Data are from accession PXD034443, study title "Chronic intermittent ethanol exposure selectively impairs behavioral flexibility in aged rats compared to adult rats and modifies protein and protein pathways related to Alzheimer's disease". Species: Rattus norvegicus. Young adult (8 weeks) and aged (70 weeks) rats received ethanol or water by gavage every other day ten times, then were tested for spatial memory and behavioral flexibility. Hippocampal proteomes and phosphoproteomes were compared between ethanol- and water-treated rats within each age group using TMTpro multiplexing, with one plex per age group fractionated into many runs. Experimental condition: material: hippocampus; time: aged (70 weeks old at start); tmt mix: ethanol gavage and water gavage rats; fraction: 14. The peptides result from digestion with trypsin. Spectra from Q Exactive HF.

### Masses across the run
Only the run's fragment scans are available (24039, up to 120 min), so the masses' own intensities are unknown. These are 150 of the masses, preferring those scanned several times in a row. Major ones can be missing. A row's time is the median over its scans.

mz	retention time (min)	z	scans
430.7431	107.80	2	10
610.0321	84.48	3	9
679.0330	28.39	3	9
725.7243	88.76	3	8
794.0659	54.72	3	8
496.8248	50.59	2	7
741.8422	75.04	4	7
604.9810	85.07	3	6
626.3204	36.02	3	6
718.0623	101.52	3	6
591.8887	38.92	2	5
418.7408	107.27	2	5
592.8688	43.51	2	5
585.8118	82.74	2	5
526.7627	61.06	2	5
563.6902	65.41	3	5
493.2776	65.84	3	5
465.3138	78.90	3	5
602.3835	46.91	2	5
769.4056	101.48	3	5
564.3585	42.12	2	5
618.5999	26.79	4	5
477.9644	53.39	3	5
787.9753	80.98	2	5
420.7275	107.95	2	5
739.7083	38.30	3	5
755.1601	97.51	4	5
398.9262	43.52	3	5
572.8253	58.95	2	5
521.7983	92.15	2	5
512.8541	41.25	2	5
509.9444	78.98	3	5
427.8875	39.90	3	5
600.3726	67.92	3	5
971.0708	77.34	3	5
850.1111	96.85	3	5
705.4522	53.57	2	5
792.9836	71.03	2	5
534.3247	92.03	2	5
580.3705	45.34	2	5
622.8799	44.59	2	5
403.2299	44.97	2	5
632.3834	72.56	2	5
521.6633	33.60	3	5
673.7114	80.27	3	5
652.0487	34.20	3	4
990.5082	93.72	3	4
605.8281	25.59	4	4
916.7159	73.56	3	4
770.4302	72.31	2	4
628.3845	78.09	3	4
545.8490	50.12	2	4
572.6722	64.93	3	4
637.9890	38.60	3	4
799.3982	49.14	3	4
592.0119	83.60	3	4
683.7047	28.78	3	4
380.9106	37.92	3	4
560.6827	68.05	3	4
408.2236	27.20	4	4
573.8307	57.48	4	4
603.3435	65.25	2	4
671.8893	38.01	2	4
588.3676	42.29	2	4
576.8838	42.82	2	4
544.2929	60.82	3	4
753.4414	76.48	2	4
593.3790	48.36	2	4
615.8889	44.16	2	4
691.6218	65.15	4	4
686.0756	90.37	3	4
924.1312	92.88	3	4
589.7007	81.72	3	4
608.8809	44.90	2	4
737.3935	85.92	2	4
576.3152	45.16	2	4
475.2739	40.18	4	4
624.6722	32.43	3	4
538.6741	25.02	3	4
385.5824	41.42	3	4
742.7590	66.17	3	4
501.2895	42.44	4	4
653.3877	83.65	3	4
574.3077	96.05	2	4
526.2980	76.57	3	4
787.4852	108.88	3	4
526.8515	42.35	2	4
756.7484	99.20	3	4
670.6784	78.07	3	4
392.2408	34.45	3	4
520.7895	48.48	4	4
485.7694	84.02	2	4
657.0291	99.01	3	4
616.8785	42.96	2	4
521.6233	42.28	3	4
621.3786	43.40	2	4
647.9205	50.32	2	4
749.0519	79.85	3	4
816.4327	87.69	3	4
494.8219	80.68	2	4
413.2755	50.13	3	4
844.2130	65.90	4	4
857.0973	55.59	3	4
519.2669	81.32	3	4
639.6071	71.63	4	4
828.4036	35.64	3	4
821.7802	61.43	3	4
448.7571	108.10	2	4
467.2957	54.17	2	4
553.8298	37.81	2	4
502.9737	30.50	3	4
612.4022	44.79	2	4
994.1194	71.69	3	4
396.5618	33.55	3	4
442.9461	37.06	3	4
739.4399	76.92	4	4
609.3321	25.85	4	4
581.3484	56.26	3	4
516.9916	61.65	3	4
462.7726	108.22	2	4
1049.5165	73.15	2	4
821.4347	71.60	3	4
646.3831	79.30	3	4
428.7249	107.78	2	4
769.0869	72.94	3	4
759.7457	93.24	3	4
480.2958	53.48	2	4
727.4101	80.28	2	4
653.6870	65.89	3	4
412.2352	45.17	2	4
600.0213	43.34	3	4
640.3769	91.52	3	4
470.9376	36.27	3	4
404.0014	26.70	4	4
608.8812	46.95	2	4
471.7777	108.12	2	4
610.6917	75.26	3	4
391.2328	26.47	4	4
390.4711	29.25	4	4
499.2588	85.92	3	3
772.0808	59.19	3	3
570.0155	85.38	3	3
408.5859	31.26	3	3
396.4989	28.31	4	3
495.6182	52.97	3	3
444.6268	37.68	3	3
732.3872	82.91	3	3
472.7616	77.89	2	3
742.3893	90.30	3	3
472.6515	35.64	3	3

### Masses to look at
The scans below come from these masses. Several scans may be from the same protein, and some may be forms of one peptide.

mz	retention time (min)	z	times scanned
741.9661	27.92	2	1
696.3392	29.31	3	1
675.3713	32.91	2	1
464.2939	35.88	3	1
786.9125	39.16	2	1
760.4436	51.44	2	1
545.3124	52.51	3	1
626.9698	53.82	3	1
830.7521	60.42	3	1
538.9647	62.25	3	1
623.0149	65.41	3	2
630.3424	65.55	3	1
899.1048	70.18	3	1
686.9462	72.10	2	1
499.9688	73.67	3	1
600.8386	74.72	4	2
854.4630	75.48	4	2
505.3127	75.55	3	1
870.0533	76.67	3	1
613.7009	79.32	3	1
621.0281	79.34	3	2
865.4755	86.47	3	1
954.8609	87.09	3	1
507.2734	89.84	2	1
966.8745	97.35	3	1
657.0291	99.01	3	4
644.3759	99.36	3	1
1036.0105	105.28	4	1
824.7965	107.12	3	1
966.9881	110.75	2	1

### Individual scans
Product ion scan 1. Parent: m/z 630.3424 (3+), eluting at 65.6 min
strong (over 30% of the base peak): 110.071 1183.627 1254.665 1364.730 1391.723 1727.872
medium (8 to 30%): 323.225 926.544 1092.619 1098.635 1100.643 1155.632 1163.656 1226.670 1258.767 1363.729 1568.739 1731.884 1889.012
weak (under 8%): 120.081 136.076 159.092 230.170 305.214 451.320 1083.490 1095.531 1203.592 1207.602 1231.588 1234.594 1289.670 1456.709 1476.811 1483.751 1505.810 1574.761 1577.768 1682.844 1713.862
Sequences that fit:
1. (tmtpro)-TGGEAPEDLLEK(tmtpro) with a sodium ion in place of a proton (+21.982 Da) (unlocalised) (30%)
2. something else (70%)
Source protein: Thimet oligopeptidase (Thop1, P24155), if the peptide is right
Fragment matches:
mz,ion
1889.012,precursor+
451.320,y1+
1083.490,b8+
1483.751,y11+
305.214,tag ion

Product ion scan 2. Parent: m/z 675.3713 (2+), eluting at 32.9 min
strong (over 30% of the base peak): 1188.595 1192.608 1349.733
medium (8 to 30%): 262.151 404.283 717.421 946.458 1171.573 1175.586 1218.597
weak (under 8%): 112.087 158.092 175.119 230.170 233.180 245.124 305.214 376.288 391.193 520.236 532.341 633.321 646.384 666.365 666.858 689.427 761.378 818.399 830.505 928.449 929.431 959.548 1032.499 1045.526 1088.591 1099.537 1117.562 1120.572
Sequences that fit:
1. (tmtpro)-VQGGALEESR (99%)
Source protein: T-complex protein 1 subunit eta (Cct7, A0A8I6AR12)
Fragment matches:
mz,ion
1349.733,precursor+
262.151,y2+
946.458,y9+
717.421,b5+
404.283,b1+
818.399,y8+
175.119,y1+
391.193,y3+
830.505,b6+
959.548,b7+
1088.591,b8+
376.288,a1+
532.341,b2+
305.214,tag ion
929.431,y9-NH3+
646.384,b4+
666.365,precursor-H2O++
245.124,y2-NH3+
761.378,y7+
928.449,y9-H2O+
158.092,y1-NH3+
666.858,precursor-NH3++
689.427,a5+
633.321,y5+
112.087,imm R-NH3
520.236,y4+

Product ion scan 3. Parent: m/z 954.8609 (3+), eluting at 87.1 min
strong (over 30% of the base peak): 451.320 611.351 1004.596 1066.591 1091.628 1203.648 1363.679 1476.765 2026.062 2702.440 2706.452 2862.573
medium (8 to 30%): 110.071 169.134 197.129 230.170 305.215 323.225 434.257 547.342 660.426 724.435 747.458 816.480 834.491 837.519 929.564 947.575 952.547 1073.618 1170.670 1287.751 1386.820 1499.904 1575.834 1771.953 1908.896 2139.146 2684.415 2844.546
Sequences that fit:
1. (tmtpro)-EILSSLGSPVVLC(cam)HNDLLC(cam)K(tmtpro) (99%)
Source protein: ethanolamine kinase (Etnk1, A6IMX1)
Fragment matches:
mz,ion
2862.573,precursor+
1091.628,b8+
1203.648,y7+
1066.591,y6+
1363.679,y8+
611.351,y2+
1004.596,b7+
1476.765,y9+
2026.062,b16+
451.320,y1+
660.426,b3+
724.435,y3+
1073.618,b8-H2O+
1287.751,b10+
110.071,imm H
834.491,b5+
434.257,b1+
952.547,y5+
1771.953,y12+
837.519,y4+
547.342,b2+
947.575,b6+
1386.820,b11+
929.564,b6-H2O+
1575.834,y10+
816.480,b5-H2O+
747.458,b4+
2139.146,b17+
305.215,tag ion
1170.670,b9-H2O+
169.134,internal PV-CO
1499.904,b12+
197.129,internal PV

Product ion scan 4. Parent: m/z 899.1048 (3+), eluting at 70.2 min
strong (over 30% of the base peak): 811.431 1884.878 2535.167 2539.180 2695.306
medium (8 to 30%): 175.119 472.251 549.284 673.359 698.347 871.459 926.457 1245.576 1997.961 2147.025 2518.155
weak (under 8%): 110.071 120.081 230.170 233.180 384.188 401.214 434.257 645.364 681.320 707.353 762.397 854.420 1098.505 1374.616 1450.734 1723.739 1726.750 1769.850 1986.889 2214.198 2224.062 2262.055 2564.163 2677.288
Sequences that fit: unassigned

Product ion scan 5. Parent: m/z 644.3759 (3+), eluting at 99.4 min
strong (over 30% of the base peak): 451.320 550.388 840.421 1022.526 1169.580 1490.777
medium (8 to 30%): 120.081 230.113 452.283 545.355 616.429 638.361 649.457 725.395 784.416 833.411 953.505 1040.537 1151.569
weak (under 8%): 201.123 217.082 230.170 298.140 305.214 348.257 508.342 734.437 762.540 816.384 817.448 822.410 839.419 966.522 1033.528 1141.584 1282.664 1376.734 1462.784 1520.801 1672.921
Sequences that fit:
1. (tmtpro)-FWSDISELVVK(tmtpro) (99%)
Source protein: Tubulin tyrosine ligase like 7 (Ttll7, M0RBT9)
Fragment matches:
mz,ion
840.421,b4+
550.388,y2+
451.320,y1+
1169.580,b7+
1022.526,b6-H2O+
649.457,y3+
953.505,b5+
638.361,b2+
452.283,b1+
1040.537,b6+
725.395,b3+
1151.569,b7-H2O+
120.081,imm F
217.082,internal SE
822.410,b4-H2O+
762.540,y4+
305.214,tag ion
1282.664,b8+
201.123,internal IS
1462.784,b10-H2O+
1141.584,a7+

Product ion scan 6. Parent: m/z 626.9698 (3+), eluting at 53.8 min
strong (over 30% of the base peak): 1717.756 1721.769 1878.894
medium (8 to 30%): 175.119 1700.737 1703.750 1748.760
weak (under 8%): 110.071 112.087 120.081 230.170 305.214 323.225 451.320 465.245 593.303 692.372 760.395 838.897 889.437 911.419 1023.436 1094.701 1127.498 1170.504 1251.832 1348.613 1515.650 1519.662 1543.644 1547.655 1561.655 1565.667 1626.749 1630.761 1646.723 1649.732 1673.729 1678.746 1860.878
Sequences that fit:
1. (tmtpro)-C(cam)QVFEETQIGGER plus a sodium ion in place of a proton (+21.982 Da), site not determined (40%)
2. something else (60%)
Source protein: T-complex protein 1 subunit eta (Cct7, A0A8I6AR12), if the peptide is right
Fragment matches:
mz,ion
1878.894,precursor+
175.119,y1+
760.395,y7+
1170.504,y10-NH3+
120.081,imm F
593.303,b2+
889.437,y8+
692.372,b3+
1023.436,y9-NH3+
1348.613,b8+
305.214,tag ion
112.087,imm R-NH3
465.245,b1+

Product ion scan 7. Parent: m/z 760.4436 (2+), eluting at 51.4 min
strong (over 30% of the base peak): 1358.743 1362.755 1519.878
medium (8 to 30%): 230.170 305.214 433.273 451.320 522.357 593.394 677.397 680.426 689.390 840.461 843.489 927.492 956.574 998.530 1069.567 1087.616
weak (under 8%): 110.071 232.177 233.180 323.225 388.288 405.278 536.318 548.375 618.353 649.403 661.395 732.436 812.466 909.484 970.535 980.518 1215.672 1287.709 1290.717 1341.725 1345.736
Sequences that fit:
1. (tmtpro)-QMIYSAAK(tmtpro) (99%)
Source protein: Protein PRRC1 (Prrc1, Q3T1I4)
Fragment matches:
mz,ion
1519.878,precursor+
677.397,b3+
843.489,y5+
433.273,b1+
680.426,y4+
451.320,y1+
840.461,b4+
927.492,b5+
522.357,y2+
1069.567,b7+
998.530,b6+
1087.616,y7+
305.214,tag ion
956.574,y6+
593.394,y3+
649.403,a3+
980.518,b6-H2O+
405.278,a1+
536.318,a2+
812.466,a4+
909.484,b5-H2O+
970.535,a6+

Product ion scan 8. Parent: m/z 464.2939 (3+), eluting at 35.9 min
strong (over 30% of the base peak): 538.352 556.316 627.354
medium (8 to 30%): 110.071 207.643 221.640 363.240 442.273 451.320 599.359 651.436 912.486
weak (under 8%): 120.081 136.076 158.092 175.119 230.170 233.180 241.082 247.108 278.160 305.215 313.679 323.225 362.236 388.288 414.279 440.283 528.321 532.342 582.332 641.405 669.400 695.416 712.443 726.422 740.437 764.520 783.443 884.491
Sequences that fit:
1. (tmtpro)-HNALLSK(tmtpro) (99%)
Source protein: Transmembrane protein 192 (Tmem192, Q5U1Y0)
Fragment matches:
mz,ion
556.316,b2+
627.354,b3+
538.352,y2+
442.273,b1+
651.436,y3+
110.071,imm H
599.359,a3+
221.640,b1++
451.320,y1+
305.215,tag ion
740.437,b4+
528.321,a2+
764.520,y4+
414.279,a1+
712.443,a4+

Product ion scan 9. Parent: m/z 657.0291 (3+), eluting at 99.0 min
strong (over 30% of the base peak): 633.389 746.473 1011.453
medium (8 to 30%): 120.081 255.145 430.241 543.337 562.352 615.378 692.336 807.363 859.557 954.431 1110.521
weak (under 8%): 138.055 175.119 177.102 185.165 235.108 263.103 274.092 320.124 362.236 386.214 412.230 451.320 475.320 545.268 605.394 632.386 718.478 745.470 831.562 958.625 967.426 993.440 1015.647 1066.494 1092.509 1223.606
Sequences that fit:
1. (tmtpro)-GISALIVGFDFDGTPR (99%)
Source protein: Proteasome subunit alpha type-7 (Psma7, P48004)
Fragment matches:
mz,ion
746.473,b5+
633.389,b4+
1011.453,y9+
1110.521,y10+
859.557,b6+
430.241,y4+
692.336,y6+
807.363,y7+
954.431,y8+
615.378,b4-H2O+
120.081,imm F
562.352,b3+
255.145,y2-NH3+
718.478,a5+
475.320,b2+
545.268,y5+
605.394,a4+
1223.606,y11+
993.440,y9-H2O+
412.230,y4-H2O+
175.119,y1+
320.124,internal GFD
263.103,internal FD
362.236,b1+
1092.509,y10-H2O+
831.562,a6+
235.108,internal FD-CO
1015.647,b8+
958.625,b7+

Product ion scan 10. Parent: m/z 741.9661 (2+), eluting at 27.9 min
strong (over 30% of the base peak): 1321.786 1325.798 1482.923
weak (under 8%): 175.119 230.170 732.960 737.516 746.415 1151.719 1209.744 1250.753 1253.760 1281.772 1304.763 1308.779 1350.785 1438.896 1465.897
Sequences that fit:
1. (tmtpro)-K(tmtpro)GSTAVGVR (75%)
2. (tmtpro)-K(tmtpro)GLSQSVR (15%)
Source protein: Proteasome subunit alpha type-7 (Psma7, P48004), if the peptide is right
Fragment matches, taking the likeliest candidate:
mz,ion
1482.923,precursor+
175.119,y1+
1209.744,b7+
732.960,precursor-H2O++
746.415,y8+
737.516,b1+

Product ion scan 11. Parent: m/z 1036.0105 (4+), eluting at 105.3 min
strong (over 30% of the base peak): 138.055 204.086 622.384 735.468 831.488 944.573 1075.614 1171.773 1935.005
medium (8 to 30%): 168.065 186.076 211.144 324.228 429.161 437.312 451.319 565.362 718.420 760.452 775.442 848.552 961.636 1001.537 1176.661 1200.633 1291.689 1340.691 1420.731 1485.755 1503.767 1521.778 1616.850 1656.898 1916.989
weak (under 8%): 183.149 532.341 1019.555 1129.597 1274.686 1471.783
Sequences that fit: unassigned

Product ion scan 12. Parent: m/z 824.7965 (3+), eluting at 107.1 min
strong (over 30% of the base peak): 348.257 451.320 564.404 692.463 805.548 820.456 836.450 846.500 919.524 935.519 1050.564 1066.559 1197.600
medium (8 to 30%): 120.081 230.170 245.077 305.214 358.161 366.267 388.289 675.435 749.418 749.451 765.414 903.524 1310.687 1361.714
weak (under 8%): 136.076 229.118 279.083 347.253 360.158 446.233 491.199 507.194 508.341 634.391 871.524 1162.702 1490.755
Sequences that fit:
1. (tmtpro)-M(ox)VVDAVMMLDELLQLK(tmtpro) (60%)
2. (tmtpro)-MVVDAVMM(ox)LDELLQLK(tmtpro) (20%)
3. (tmtpro)-MVVDAVM(ox)MLDELLQLK(tmtpro) (15%)
Source protein: T-complex protein 1 subunit eta (Cct7, A0A8I6AR12)
Fragment matches, taking the likeliest candidate:
mz,ion
935.519,b6+
451.320,y1+
1066.559,b7+
564.404,y2+
836.450,b5+
1197.600,b8+
692.463,y3+
805.548,y4+
675.435,y3-NH3+
765.414,b4+
358.161,internal LDE
305.214,tag ion
1310.687,b9+
245.077,internal DE
1361.714,b10-CH4SO+
1490.755,b11-CH4SO+
871.524,b6-CH4SO+
360.158,internal MLD
229.118,internal LD
491.199,internal MMLD
1162.702,y7+

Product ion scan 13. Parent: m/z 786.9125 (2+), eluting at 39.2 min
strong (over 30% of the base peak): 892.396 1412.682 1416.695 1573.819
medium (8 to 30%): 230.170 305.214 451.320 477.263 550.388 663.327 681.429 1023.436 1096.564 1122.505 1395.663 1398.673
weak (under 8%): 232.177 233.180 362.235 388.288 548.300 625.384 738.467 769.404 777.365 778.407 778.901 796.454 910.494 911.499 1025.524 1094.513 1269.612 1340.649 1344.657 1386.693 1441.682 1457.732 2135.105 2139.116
Sequences that fit:
1. (tmtpro)-GDADNDMVK(tmtpro) (99%)
Source protein: ATP-binding cassette sub-family A member 2 (Abca2, Q9ESR9)
Fragment matches:
mz,ion
892.396,b6+
451.320,y1+
1023.436,b7+
1122.505,b8+
663.327,b4+
681.429,y3+
477.263,b2+
550.388,y2+
305.214,tag ion
1096.564,y7+
910.494,y5+
796.454,y4+
1094.513,a8+
777.365,b5+
1025.524,y6+
778.407,precursor-NH3++
362.235,b1+
548.300,b3+

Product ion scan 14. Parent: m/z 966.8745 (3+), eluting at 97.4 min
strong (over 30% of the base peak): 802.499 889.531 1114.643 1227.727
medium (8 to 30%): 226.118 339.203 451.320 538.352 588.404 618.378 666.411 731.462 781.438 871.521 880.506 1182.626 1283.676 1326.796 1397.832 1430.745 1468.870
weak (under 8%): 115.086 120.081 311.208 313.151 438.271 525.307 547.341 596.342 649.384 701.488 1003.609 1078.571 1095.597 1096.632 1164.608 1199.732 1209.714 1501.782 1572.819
Sequences that fit:
1. (tmtpro)-LEALASPQIVAAFTSQSVDQSK(tmtpro) (99%)
Source protein: Conserved oligomeric Golgi complex subunit 7 (Cog7, Q3T1G7)
Fragment matches:
mz,ion
889.531,b6+
802.499,b5+
1227.727,b9+
1114.643,b8+
781.438,y4+
1326.796,b10+
226.118,internal PQ
731.462,b4+
538.352,y2+
871.521,b6-H2O+
1397.832,b11+
451.320,y1+
1182.626,y8+
666.411,y3+
880.506,y5+
1283.676,y9+
339.203,internal PQI
618.378,b3+
1468.870,b12+
1430.745,y10+
649.384,y3-NH3+
1096.632,b8-H2O+
1095.597,y7+
1199.732,a9+
313.151,internal SPQ
547.341,b2+
1501.782,y11+
438.271,internal PQIV
120.081,imm F
1572.819,y12+
1209.714,b9-H2O+
1164.608,y8-H2O+
1078.571,y7-NH3+

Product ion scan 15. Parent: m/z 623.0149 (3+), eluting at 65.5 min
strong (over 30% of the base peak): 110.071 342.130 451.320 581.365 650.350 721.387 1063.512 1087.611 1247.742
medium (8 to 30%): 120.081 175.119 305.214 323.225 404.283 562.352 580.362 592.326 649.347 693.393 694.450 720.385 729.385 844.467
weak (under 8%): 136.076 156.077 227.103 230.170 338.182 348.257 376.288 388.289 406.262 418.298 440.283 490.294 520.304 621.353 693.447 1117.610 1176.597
Sequences that fit:
1. (tmtpro)-TGGEAPEDLLEK(tmtpro) (90%)
Source protein: Thimet oligopeptidase (Thop1, P24155)
Fragment matches:
mz,ion
451.320,y1+
720.385,b5+
580.362,y2+
305.214,tag ion
649.347,b4+
562.352,y2-H2O+
621.353,a4+
406.262,b1+
520.304,b3+
693.447,y3+

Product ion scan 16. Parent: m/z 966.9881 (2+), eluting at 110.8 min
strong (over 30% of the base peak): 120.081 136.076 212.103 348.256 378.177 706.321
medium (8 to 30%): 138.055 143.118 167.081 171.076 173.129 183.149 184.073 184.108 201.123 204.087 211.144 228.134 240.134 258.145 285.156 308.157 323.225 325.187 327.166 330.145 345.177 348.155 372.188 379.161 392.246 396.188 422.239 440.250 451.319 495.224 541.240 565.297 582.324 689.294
Sequences that fit: unassigned

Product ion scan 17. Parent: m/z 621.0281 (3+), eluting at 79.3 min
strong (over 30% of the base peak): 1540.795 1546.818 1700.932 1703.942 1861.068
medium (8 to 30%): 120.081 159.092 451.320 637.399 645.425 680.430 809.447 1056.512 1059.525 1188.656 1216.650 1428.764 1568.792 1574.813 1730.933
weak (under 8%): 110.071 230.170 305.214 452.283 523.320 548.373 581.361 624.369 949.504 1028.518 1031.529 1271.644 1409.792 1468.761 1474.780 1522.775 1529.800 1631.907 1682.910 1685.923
Sequences that fit:
1. (tmtpro)-FALSQLTEPPK(tmtpro) plus a sodium ion in place of a proton (+21.982 Da), site not determined (40%)
2. something else (60%)
Source protein: Glutamate receptor 1 (Gria1, P19490), if the peptide is right
Fragment matches:
mz,ion
1861.068,precursor+
451.320,y1+
1216.650,b8+
1188.656,a8+
645.425,y3+
120.081,imm F
452.283,b1+
523.320,b2+
305.214,tag ion
1409.792,y10+
548.373,y2+

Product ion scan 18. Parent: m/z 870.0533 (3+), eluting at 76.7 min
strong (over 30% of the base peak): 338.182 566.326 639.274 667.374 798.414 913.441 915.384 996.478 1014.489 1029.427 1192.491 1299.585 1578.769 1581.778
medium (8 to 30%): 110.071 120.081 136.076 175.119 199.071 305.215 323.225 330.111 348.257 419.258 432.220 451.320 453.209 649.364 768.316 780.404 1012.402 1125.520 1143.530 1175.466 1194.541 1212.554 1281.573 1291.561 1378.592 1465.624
Sequences that fit:
1. (tmtpro)-NFTMDTESSVYNFEGEDYR (99%)
Source protein: SWI/SNF related, matrix associated, actin dependent regulator of chromatin, subfamily a, member 5 (Smarca5, A0A8I5ZQQ5)
Fragment matches:
mz,ion
1192.491,y9+
667.374,b3+
913.441,b5+
338.182,y2+
798.414,b4+
1029.427,y8+
1014.489,b6+
639.274,y5+
915.384,y7+
996.478,b6-H2O+
566.326,b2+
1299.585,b9-H2O+
136.076,imm Y
649.364,b3-H2O+
768.316,y6+
1125.520,b7-H2O+
175.119,y1+
1143.530,b7+
780.404,b4-H2O+
1291.561,y10+
1465.624,y12+
1378.592,y11+
419.258,b1+
120.081,imm F
1175.466,y9-NH3+
1012.402,y8-NH3+
305.215,tag ion
1212.554,b8-H2O+
453.209,y3+

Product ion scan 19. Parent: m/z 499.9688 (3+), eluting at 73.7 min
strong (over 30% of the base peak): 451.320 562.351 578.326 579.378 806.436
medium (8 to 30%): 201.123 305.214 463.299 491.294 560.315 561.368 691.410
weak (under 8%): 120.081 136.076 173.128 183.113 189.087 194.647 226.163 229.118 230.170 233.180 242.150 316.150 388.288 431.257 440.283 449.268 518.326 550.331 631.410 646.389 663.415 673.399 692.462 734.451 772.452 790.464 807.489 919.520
Sequences that fit:
1. (tmtpro)-WSIDLQK(tmtpro) (99%)
Source protein: [Pyruvate dehydrogenase [acetyl-transferring]]-phosphatase 1, mitochondrial (Pdp1, O88483)
Fragment matches:
mz,ion
806.436,b4+
451.320,y1+
578.326,b2+
562.351,y2-NH3+
579.378,y2+
491.294,b1+
560.315,b2-H2O+
201.123,internal SI
561.368,y2-H2O+
305.214,tag ion
691.410,b3+
463.299,a1+
229.118,internal ID
692.462,y3+
663.415,a3+
550.331,a2+
673.399,b3-H2O+
173.128,internal SI-CO
807.489,y4+
919.520,b5+
316.150,internal SID
183.113,internal SI-H2O
226.163,y1++
790.464,y4-NH3+
242.150,internal LQ

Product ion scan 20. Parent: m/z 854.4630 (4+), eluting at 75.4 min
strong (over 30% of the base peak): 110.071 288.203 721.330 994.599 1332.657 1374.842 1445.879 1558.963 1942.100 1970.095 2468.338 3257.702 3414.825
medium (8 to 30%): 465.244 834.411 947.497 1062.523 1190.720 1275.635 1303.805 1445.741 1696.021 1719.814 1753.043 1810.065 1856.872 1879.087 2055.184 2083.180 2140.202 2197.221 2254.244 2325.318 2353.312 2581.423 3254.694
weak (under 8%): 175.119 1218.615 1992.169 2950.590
Sequences that fit:
1. (tmtpro)-C(cam)PK(tmtpro)PVIAAIHGGC(cam)IGGGVDLISAC(cam)DIR (99%)
Source protein: Delta(3,5)-Delta(2,4)-dienoyl-CoA isomerase, mitochondrial (Ech1, Q62651)
Fragment matches:
mz,ion
1445.879,b8+
2468.338,b19+
3414.825,precursor+
1558.963,b9+
1970.095,b13+
1942.100,a13+
1374.842,b7+
1332.657,y13+
288.203,y2+
110.071,imm H
994.599,b3+
721.330,y6+
2254.244,b17+
1190.720,b5+
1303.805,b6+
947.497,y8+
1856.872,y18+
2055.184,a14+
1062.523,y9+
1696.021,b10+
1810.065,b12+
1753.043,b11+
834.411,y7+
2581.423,b20+
1719.814,y17+
2140.202,b15+
2083.180,b14+
2197.221,b16+
465.244,b1+
2353.312,b18+
1275.635,y12+
1445.741,y14+
2325.318,a18+
175.119,y1+
1218.615,y11+
2950.590,y26+

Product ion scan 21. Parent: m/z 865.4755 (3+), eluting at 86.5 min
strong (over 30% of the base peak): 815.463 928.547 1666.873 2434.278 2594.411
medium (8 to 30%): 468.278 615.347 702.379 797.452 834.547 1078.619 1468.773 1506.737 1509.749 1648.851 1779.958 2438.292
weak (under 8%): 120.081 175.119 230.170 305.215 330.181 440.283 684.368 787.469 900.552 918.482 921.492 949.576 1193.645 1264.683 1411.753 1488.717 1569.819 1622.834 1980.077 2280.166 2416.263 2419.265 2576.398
Sequences that fit:
1. (tmtpro)-YFSLIPTGFADEDINK(tmtpro)R (99%)
Source protein: ethanolamine kinase (Etnk1, A6IMX1)
Fragment matches:
mz,ion
1666.873,y12+
2594.411,precursor+
815.463,b4+
928.547,b5+
702.379,b3+
1078.619,y6+
834.547,y4+
468.278,b1+
1648.851,y12-H2O+
1779.958,y13+
1468.773,y10+
615.347,b2+
797.452,b4-H2O+
1569.819,y11+
787.469,a4+
1264.683,y8+
949.576,y5+
684.368,b3-H2O+
1193.645,y7+
305.215,tag ion
440.283,a1+
175.119,y1+
900.552,a5+
1980.077,y15+
1411.753,y9+
120.081,imm F

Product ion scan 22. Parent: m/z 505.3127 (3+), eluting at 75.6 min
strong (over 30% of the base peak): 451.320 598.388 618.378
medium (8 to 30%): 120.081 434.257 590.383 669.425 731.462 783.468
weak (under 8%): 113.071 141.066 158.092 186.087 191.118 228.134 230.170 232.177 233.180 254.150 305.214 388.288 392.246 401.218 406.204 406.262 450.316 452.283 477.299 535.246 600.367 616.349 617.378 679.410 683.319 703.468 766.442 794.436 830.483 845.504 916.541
Sequences that fit:
1. (tmtpro)-EALINAFK(tmtpro) (99%)
Source protein: [Pyruvate dehydrogenase [acetyl-transferring]]-phosphatase 1, mitochondrial (Pdp1, O88483)
Fragment matches:
mz,ion
618.378,b3+
451.320,y1+
598.388,y2+
731.462,b4+
120.081,imm F
434.257,b1+
590.383,a3+
669.425,y3+
783.468,y4+
845.504,b5+
158.092,internal NA-CO
228.134,internal IN
916.541,b6+
305.214,tag ion
477.299,a2+
186.087,internal NA
766.442,y4-NH3+
703.468,a4+
600.367,b3-H2O+
406.262,a1+

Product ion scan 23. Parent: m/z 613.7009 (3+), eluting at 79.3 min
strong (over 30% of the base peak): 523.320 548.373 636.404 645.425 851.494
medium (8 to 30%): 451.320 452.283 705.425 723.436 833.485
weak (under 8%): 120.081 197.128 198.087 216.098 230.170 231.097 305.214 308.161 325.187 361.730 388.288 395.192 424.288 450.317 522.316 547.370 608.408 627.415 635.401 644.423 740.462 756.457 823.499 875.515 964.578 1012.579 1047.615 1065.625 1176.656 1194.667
Sequences that fit:
1. (tmtpro)-FALSQLTEPPK(tmtpro) (99%)
Source protein: Glutamate receptor 1 (Gria1, P19490)
Fragment matches:
mz,ion
645.425,y3+
548.373,y2+
636.404,b3+
523.320,b2+
851.494,b5+
451.320,y1+
723.436,b4+
705.425,b4-H2O+
833.485,b5-H2O+
452.283,b1+
964.578,b6+
216.098,internal SQ
756.457,y4-H2O+
1065.625,b7+
823.499,a5+
1047.615,b7-H2O+
608.408,a3+
305.214,tag ion
1194.667,b8+
1176.656,b8-H2O+
120.081,imm F
875.515,y5+
627.415,y3-H2O+
198.087,internal SQ-H2O
231.097,internal TE
424.288,a1+

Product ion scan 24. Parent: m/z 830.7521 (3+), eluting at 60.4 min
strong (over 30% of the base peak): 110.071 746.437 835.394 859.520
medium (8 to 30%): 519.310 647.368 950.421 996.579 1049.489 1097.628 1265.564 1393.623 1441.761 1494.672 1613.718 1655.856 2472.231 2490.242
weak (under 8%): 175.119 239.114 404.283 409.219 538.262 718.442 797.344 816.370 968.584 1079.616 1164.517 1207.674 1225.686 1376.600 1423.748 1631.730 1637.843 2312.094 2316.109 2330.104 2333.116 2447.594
Sequences that fit:
1. (tmtpro)-VDQVLHTQTDVDPAEEYAR (99%)
Source protein: Thimet oligopeptidase (Thop1, P24155)
Fragment matches:
mz,ion
835.394,y7+
859.520,b5+
110.071,imm H
746.437,b4+
647.368,b3+
2490.242,precursor+
1494.672,y13+
1265.564,y11+
1655.856,b12+
996.579,b6+
519.310,b2+
1049.489,y9+
1441.761,b10+
1393.623,y12+
1613.718,y14-H2O+
1097.628,b7+
950.421,y8+
1164.517,y10+
1637.843,b12-H2O+
718.442,a4+
1079.616,b7-H2O+
175.119,y1+
538.262,y4+
1631.730,y14+
409.219,y3+
1423.748,b10-H2O+
1376.600,y12-NH3+
1225.686,b8+
404.283,b1+
968.584,a6+
1207.674,b8-H2O+
239.114,internal HT
816.370,y14++

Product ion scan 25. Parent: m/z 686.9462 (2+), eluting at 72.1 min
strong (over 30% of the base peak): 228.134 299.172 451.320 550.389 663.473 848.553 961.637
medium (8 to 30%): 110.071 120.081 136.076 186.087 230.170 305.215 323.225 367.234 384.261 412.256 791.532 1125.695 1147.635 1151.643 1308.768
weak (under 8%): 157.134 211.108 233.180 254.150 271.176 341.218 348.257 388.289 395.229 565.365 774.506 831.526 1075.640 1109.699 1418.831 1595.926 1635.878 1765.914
Sequences that fit:
1. LNAILGQIVK(tmtpro) (99%)
Source protein: Glutamate receptor 1 (Gria1, P19490)
Fragment matches:
mz,ion
299.172,b3+
451.320,y1+
550.389,y2+
848.553,y5+
228.134,b2+
663.473,y3+
961.637,y6+
412.256,b4+
384.261,a4+
186.087,internal NA
305.215,tag ion
791.532,y4+
774.506,y4-NH3+
831.526,y5-NH3+
395.229,b4-NH3+
341.218,internal QIV
271.176,a3+
211.108,b2-NH3+

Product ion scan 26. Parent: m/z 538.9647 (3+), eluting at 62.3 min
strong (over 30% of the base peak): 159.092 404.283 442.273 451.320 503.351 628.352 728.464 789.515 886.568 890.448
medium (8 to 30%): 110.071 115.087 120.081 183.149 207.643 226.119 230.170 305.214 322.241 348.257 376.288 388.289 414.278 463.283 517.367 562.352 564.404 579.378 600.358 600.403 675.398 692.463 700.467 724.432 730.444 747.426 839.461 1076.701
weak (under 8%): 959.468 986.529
Sequences that fit:
1. (tmtpro)-HWFDC(cam)LK(tmtpro) selected as M+1 (99%)
Source protein: Double C2-like domain-containing protein beta (Doc2b, P70610)
Fragment matches:
mz,ion
442.273,b1+
159.092,imm W
451.320,y1+
890.448,b4+
628.352,b2+
564.404,y2+
305.214,tag ion
414.278,a1+
724.432,y3+
839.461,y4+
120.081,imm F
110.071,imm H
600.358,a2+
747.426,a3+
986.529,y5+

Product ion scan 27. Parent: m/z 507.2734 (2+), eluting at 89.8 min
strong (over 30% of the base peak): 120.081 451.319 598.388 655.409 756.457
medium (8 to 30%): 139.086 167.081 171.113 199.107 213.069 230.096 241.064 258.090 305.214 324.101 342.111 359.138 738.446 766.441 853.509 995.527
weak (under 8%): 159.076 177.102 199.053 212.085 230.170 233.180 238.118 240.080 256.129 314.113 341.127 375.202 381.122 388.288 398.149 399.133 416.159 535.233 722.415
Sequences that fit: unidentified

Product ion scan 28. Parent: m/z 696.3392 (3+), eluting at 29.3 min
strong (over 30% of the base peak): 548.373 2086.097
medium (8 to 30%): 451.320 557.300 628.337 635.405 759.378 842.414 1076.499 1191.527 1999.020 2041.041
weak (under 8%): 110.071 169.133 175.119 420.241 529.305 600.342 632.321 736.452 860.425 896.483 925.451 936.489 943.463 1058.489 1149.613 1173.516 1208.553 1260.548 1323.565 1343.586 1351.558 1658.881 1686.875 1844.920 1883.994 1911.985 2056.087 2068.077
Sequences that fit:
1. (tmtpro)-DHAMTTDDC(cam)TSPK(tmtpro) (99%)
Source protein: Perilipin 4 (Plin4, M0R7S5)
Fragment matches:
mz,ion
548.373,y2+
628.337,b3+
557.300,b2+
1191.527,b8+
759.378,b4+
635.405,y3+
451.320,y1+
842.414,b5-H2O+
1076.499,b7+
860.425,b5+
420.241,b1+
736.452,y4+
1323.565,a9+
529.305,a2+
600.342,a3+
1173.516,b8-H2O+
896.483,y5+
1351.558,b9+
943.463,b6-H2O+
110.071,imm H
1058.489,b7-H2O+

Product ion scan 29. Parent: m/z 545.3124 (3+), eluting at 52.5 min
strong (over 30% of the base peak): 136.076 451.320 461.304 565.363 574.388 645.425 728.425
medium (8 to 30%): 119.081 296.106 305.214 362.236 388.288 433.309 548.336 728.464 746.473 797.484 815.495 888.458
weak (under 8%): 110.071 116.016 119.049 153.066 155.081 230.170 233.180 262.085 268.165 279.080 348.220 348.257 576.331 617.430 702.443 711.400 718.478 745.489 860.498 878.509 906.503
Sequences that fit:
1. (tmtpro)-GVLATC(cam)YNK(tmtpro) (99%)
Source protein: EARP and GARP complex-interacting protein 1 (Eipr1, Q5PPK9)
Fragment matches:
mz,ion
574.388,b3+
461.304,b2+
645.425,b4+
565.363,y2+
136.076,imm Y
451.320,y1+
728.425,y3+
728.464,b5-H2O+
746.473,b5+
305.214,tag ion
362.236,b1+
433.309,a2+
548.336,y2-NH3+
888.458,y4+
906.503,b6+
711.400,y3-NH3+
878.509,a6+
262.085,internal TC(cam)
617.430,a4+
718.478,a5+

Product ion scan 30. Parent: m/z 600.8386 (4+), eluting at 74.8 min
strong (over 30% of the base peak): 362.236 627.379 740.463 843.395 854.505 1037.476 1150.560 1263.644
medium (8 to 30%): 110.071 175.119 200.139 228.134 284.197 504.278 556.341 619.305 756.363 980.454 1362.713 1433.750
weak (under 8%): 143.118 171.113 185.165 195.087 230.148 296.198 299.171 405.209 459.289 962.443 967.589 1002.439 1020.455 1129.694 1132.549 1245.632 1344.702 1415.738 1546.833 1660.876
Sequences that fit:
1. (tmtpro)-GPPALNIAVLLGHSHDVTER (99%)
Source protein: Glutamate receptor ionotropic, NMDA 2A (Grin2a, Q00959)
Fragment matches:
mz,ion
627.379,b4+
1037.476,y9+
362.236,b1+
1150.560,y10+
843.395,y7+
854.505,b6+
1263.644,y11+
740.463,b5+
1433.750,y13+
980.454,y8+
1362.713,y12+
756.363,y6+
228.134,internal LN
504.278,y4+
110.071,imm H
284.197,internal IAV
556.341,b3+
175.119,y1+
200.139,internal LN-CO
619.305,y5+
459.289,b2+
171.113,internal AV
299.171,internal ALN
1546.833,y14+
143.118,internal AV-CO
967.589,b7+
962.443,y8-H2O+
1660.876,y15+
1132.549,y10-H2O+
1245.632,y11-H2O+
1415.738,y13-H2O+
195.087,internal GH
405.209,y3+
1344.702,y12-H2O+
1020.455,y9-NH3+

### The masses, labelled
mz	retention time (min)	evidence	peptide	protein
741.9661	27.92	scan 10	(tmtpro)-K(tmtpro)GSTAVGVR (uncertain)	Psma7, if the peptide is right
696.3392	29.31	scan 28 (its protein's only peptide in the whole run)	(tmtpro)-DHAMTTDDC(cam)TSPK(tmtpro)	Plin4 (rests on one peptide)
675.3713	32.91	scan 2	(tmtpro)-VQGGALEESR	Cct7
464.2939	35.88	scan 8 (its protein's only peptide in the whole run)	(tmtpro)-HNALLSK(tmtpro)	Tmem192 (rests on one peptide)
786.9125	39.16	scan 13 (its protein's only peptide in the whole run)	(tmtpro)-GDADNDMVK(tmtpro)	Abca2 (rests on one peptide)
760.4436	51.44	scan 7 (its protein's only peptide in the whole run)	(tmtpro)-QMIYSAAK(tmtpro)	Prrc1 (rests on one peptide)
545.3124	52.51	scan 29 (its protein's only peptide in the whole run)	(tmtpro)-GVLATC(cam)YNK(tmtpro)	Eipr1 (rests on one peptide)
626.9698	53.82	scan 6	(tmtpro)-C(cam)QVFEETQIGGER, carrying a sodium ion in place of a proton (+21.982 Da) at an undetermined site (only a guess)	Cct7, if the peptide is right
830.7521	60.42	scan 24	(tmtpro)-VDQVLHTQTDVDPAEEYAR	Thop1
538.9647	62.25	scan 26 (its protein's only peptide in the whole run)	(tmtpro)-HWFDC(cam)LK(tmtpro) selected as M+1	Doc2b (rests on one peptide)
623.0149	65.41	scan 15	(tmtpro)-TGGEAPEDLLEK(tmtpro)	Thop1
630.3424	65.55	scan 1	(tmtpro)-TGGEAPEDLLEK(tmtpro), carrying a sodium ion in place of a proton (+21.982 Da) at an undetermined site (only a guess)	Thop1, if the peptide is right
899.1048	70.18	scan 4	unknown	-
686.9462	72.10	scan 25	LNAILGQIVK(tmtpro)	Gria1
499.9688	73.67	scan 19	(tmtpro)-WSIDLQK(tmtpro)	Pdp1
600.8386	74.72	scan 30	(tmtpro)-GPPALNIAVLLGHSHDVTER	Grin2a
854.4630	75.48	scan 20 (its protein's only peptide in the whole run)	(tmtpro)-C(cam)PK(tmtpro)PVIAAIHGGC(cam)IGGGVDLISAC(cam)DIR	Ech1 (rests on one peptide)
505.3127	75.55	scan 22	(tmtpro)-EALINAFK(tmtpro)	Pdp1
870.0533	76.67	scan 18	(tmtpro)-NFTMDTESSVYNFEGEDYR	Smarca5
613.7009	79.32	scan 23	(tmtpro)-FALSQLTEPPK(tmtpro)	Gria1
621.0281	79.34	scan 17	(tmtpro)-FALSQLTEPPK(tmtpro) with a sodium ion in place of a proton (+21.982 Da); the site is not settled (only a guess)	Gria1, if the peptide is right
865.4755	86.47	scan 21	(tmtpro)-YFSLIPTGFADEDINK(tmtpro)R	Etnk1
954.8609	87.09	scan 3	(tmtpro)-EILSSLGSPVVLC(cam)HNDLLC(cam)K(tmtpro)	Etnk1
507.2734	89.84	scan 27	unknown	-
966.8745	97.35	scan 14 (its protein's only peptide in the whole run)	(tmtpro)-LEALASPQIVAAFTSQSVDQSK(tmtpro)	Cog7 (rests on one peptide)
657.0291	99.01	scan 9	(tmtpro)-GISALIVGFDFDGTPR	Psma7
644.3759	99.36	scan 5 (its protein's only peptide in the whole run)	(tmtpro)-FWSDISELVVK(tmtpro)	Ttll7 (rests on one peptide)
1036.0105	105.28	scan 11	unknown	-
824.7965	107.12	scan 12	(tmtpro)-M(ox)VVDAVMMLDELLQLK(tmtpro) (site uncertain)	Cct7
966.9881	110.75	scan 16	unknown	-

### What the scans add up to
- Scans 2 and 12: 2 peptides of T-complex protein 1 subunit eta (Cct7, A0A8I6AR12). These scans cover residues 178-193 and 200-209 of its 544 residues. Scan 6 may belong here too.
- Scans 3 and 21: 2 peptides of ethanolamine kinase (Etnk1, A6IMX1). These scans cover residues 170-186 and 206-225 of its 363 residues.
- Scans 15 and 24: 2 peptides of Thimet oligopeptidase (Thop1, P24155). These scans cover residues 527-538 and 560-578 of its 687 residues. Scan 1 may belong here too.
- Scans 19 and 22: 2 peptides of [Pyruvate dehydrogenase [acetyl-transferring]]-phosphatase 1, mitochondrial (Pdp1, O88483). These scans cover residues 234-241 and 360-366 of its 538 residues.
- Scans 23 and 25: 2 peptides of Glutamate receptor 1 (Gria1, P19490). These scans cover residues 44-54 and 209-218 of its 907 residues. Scan 17 may belong here too.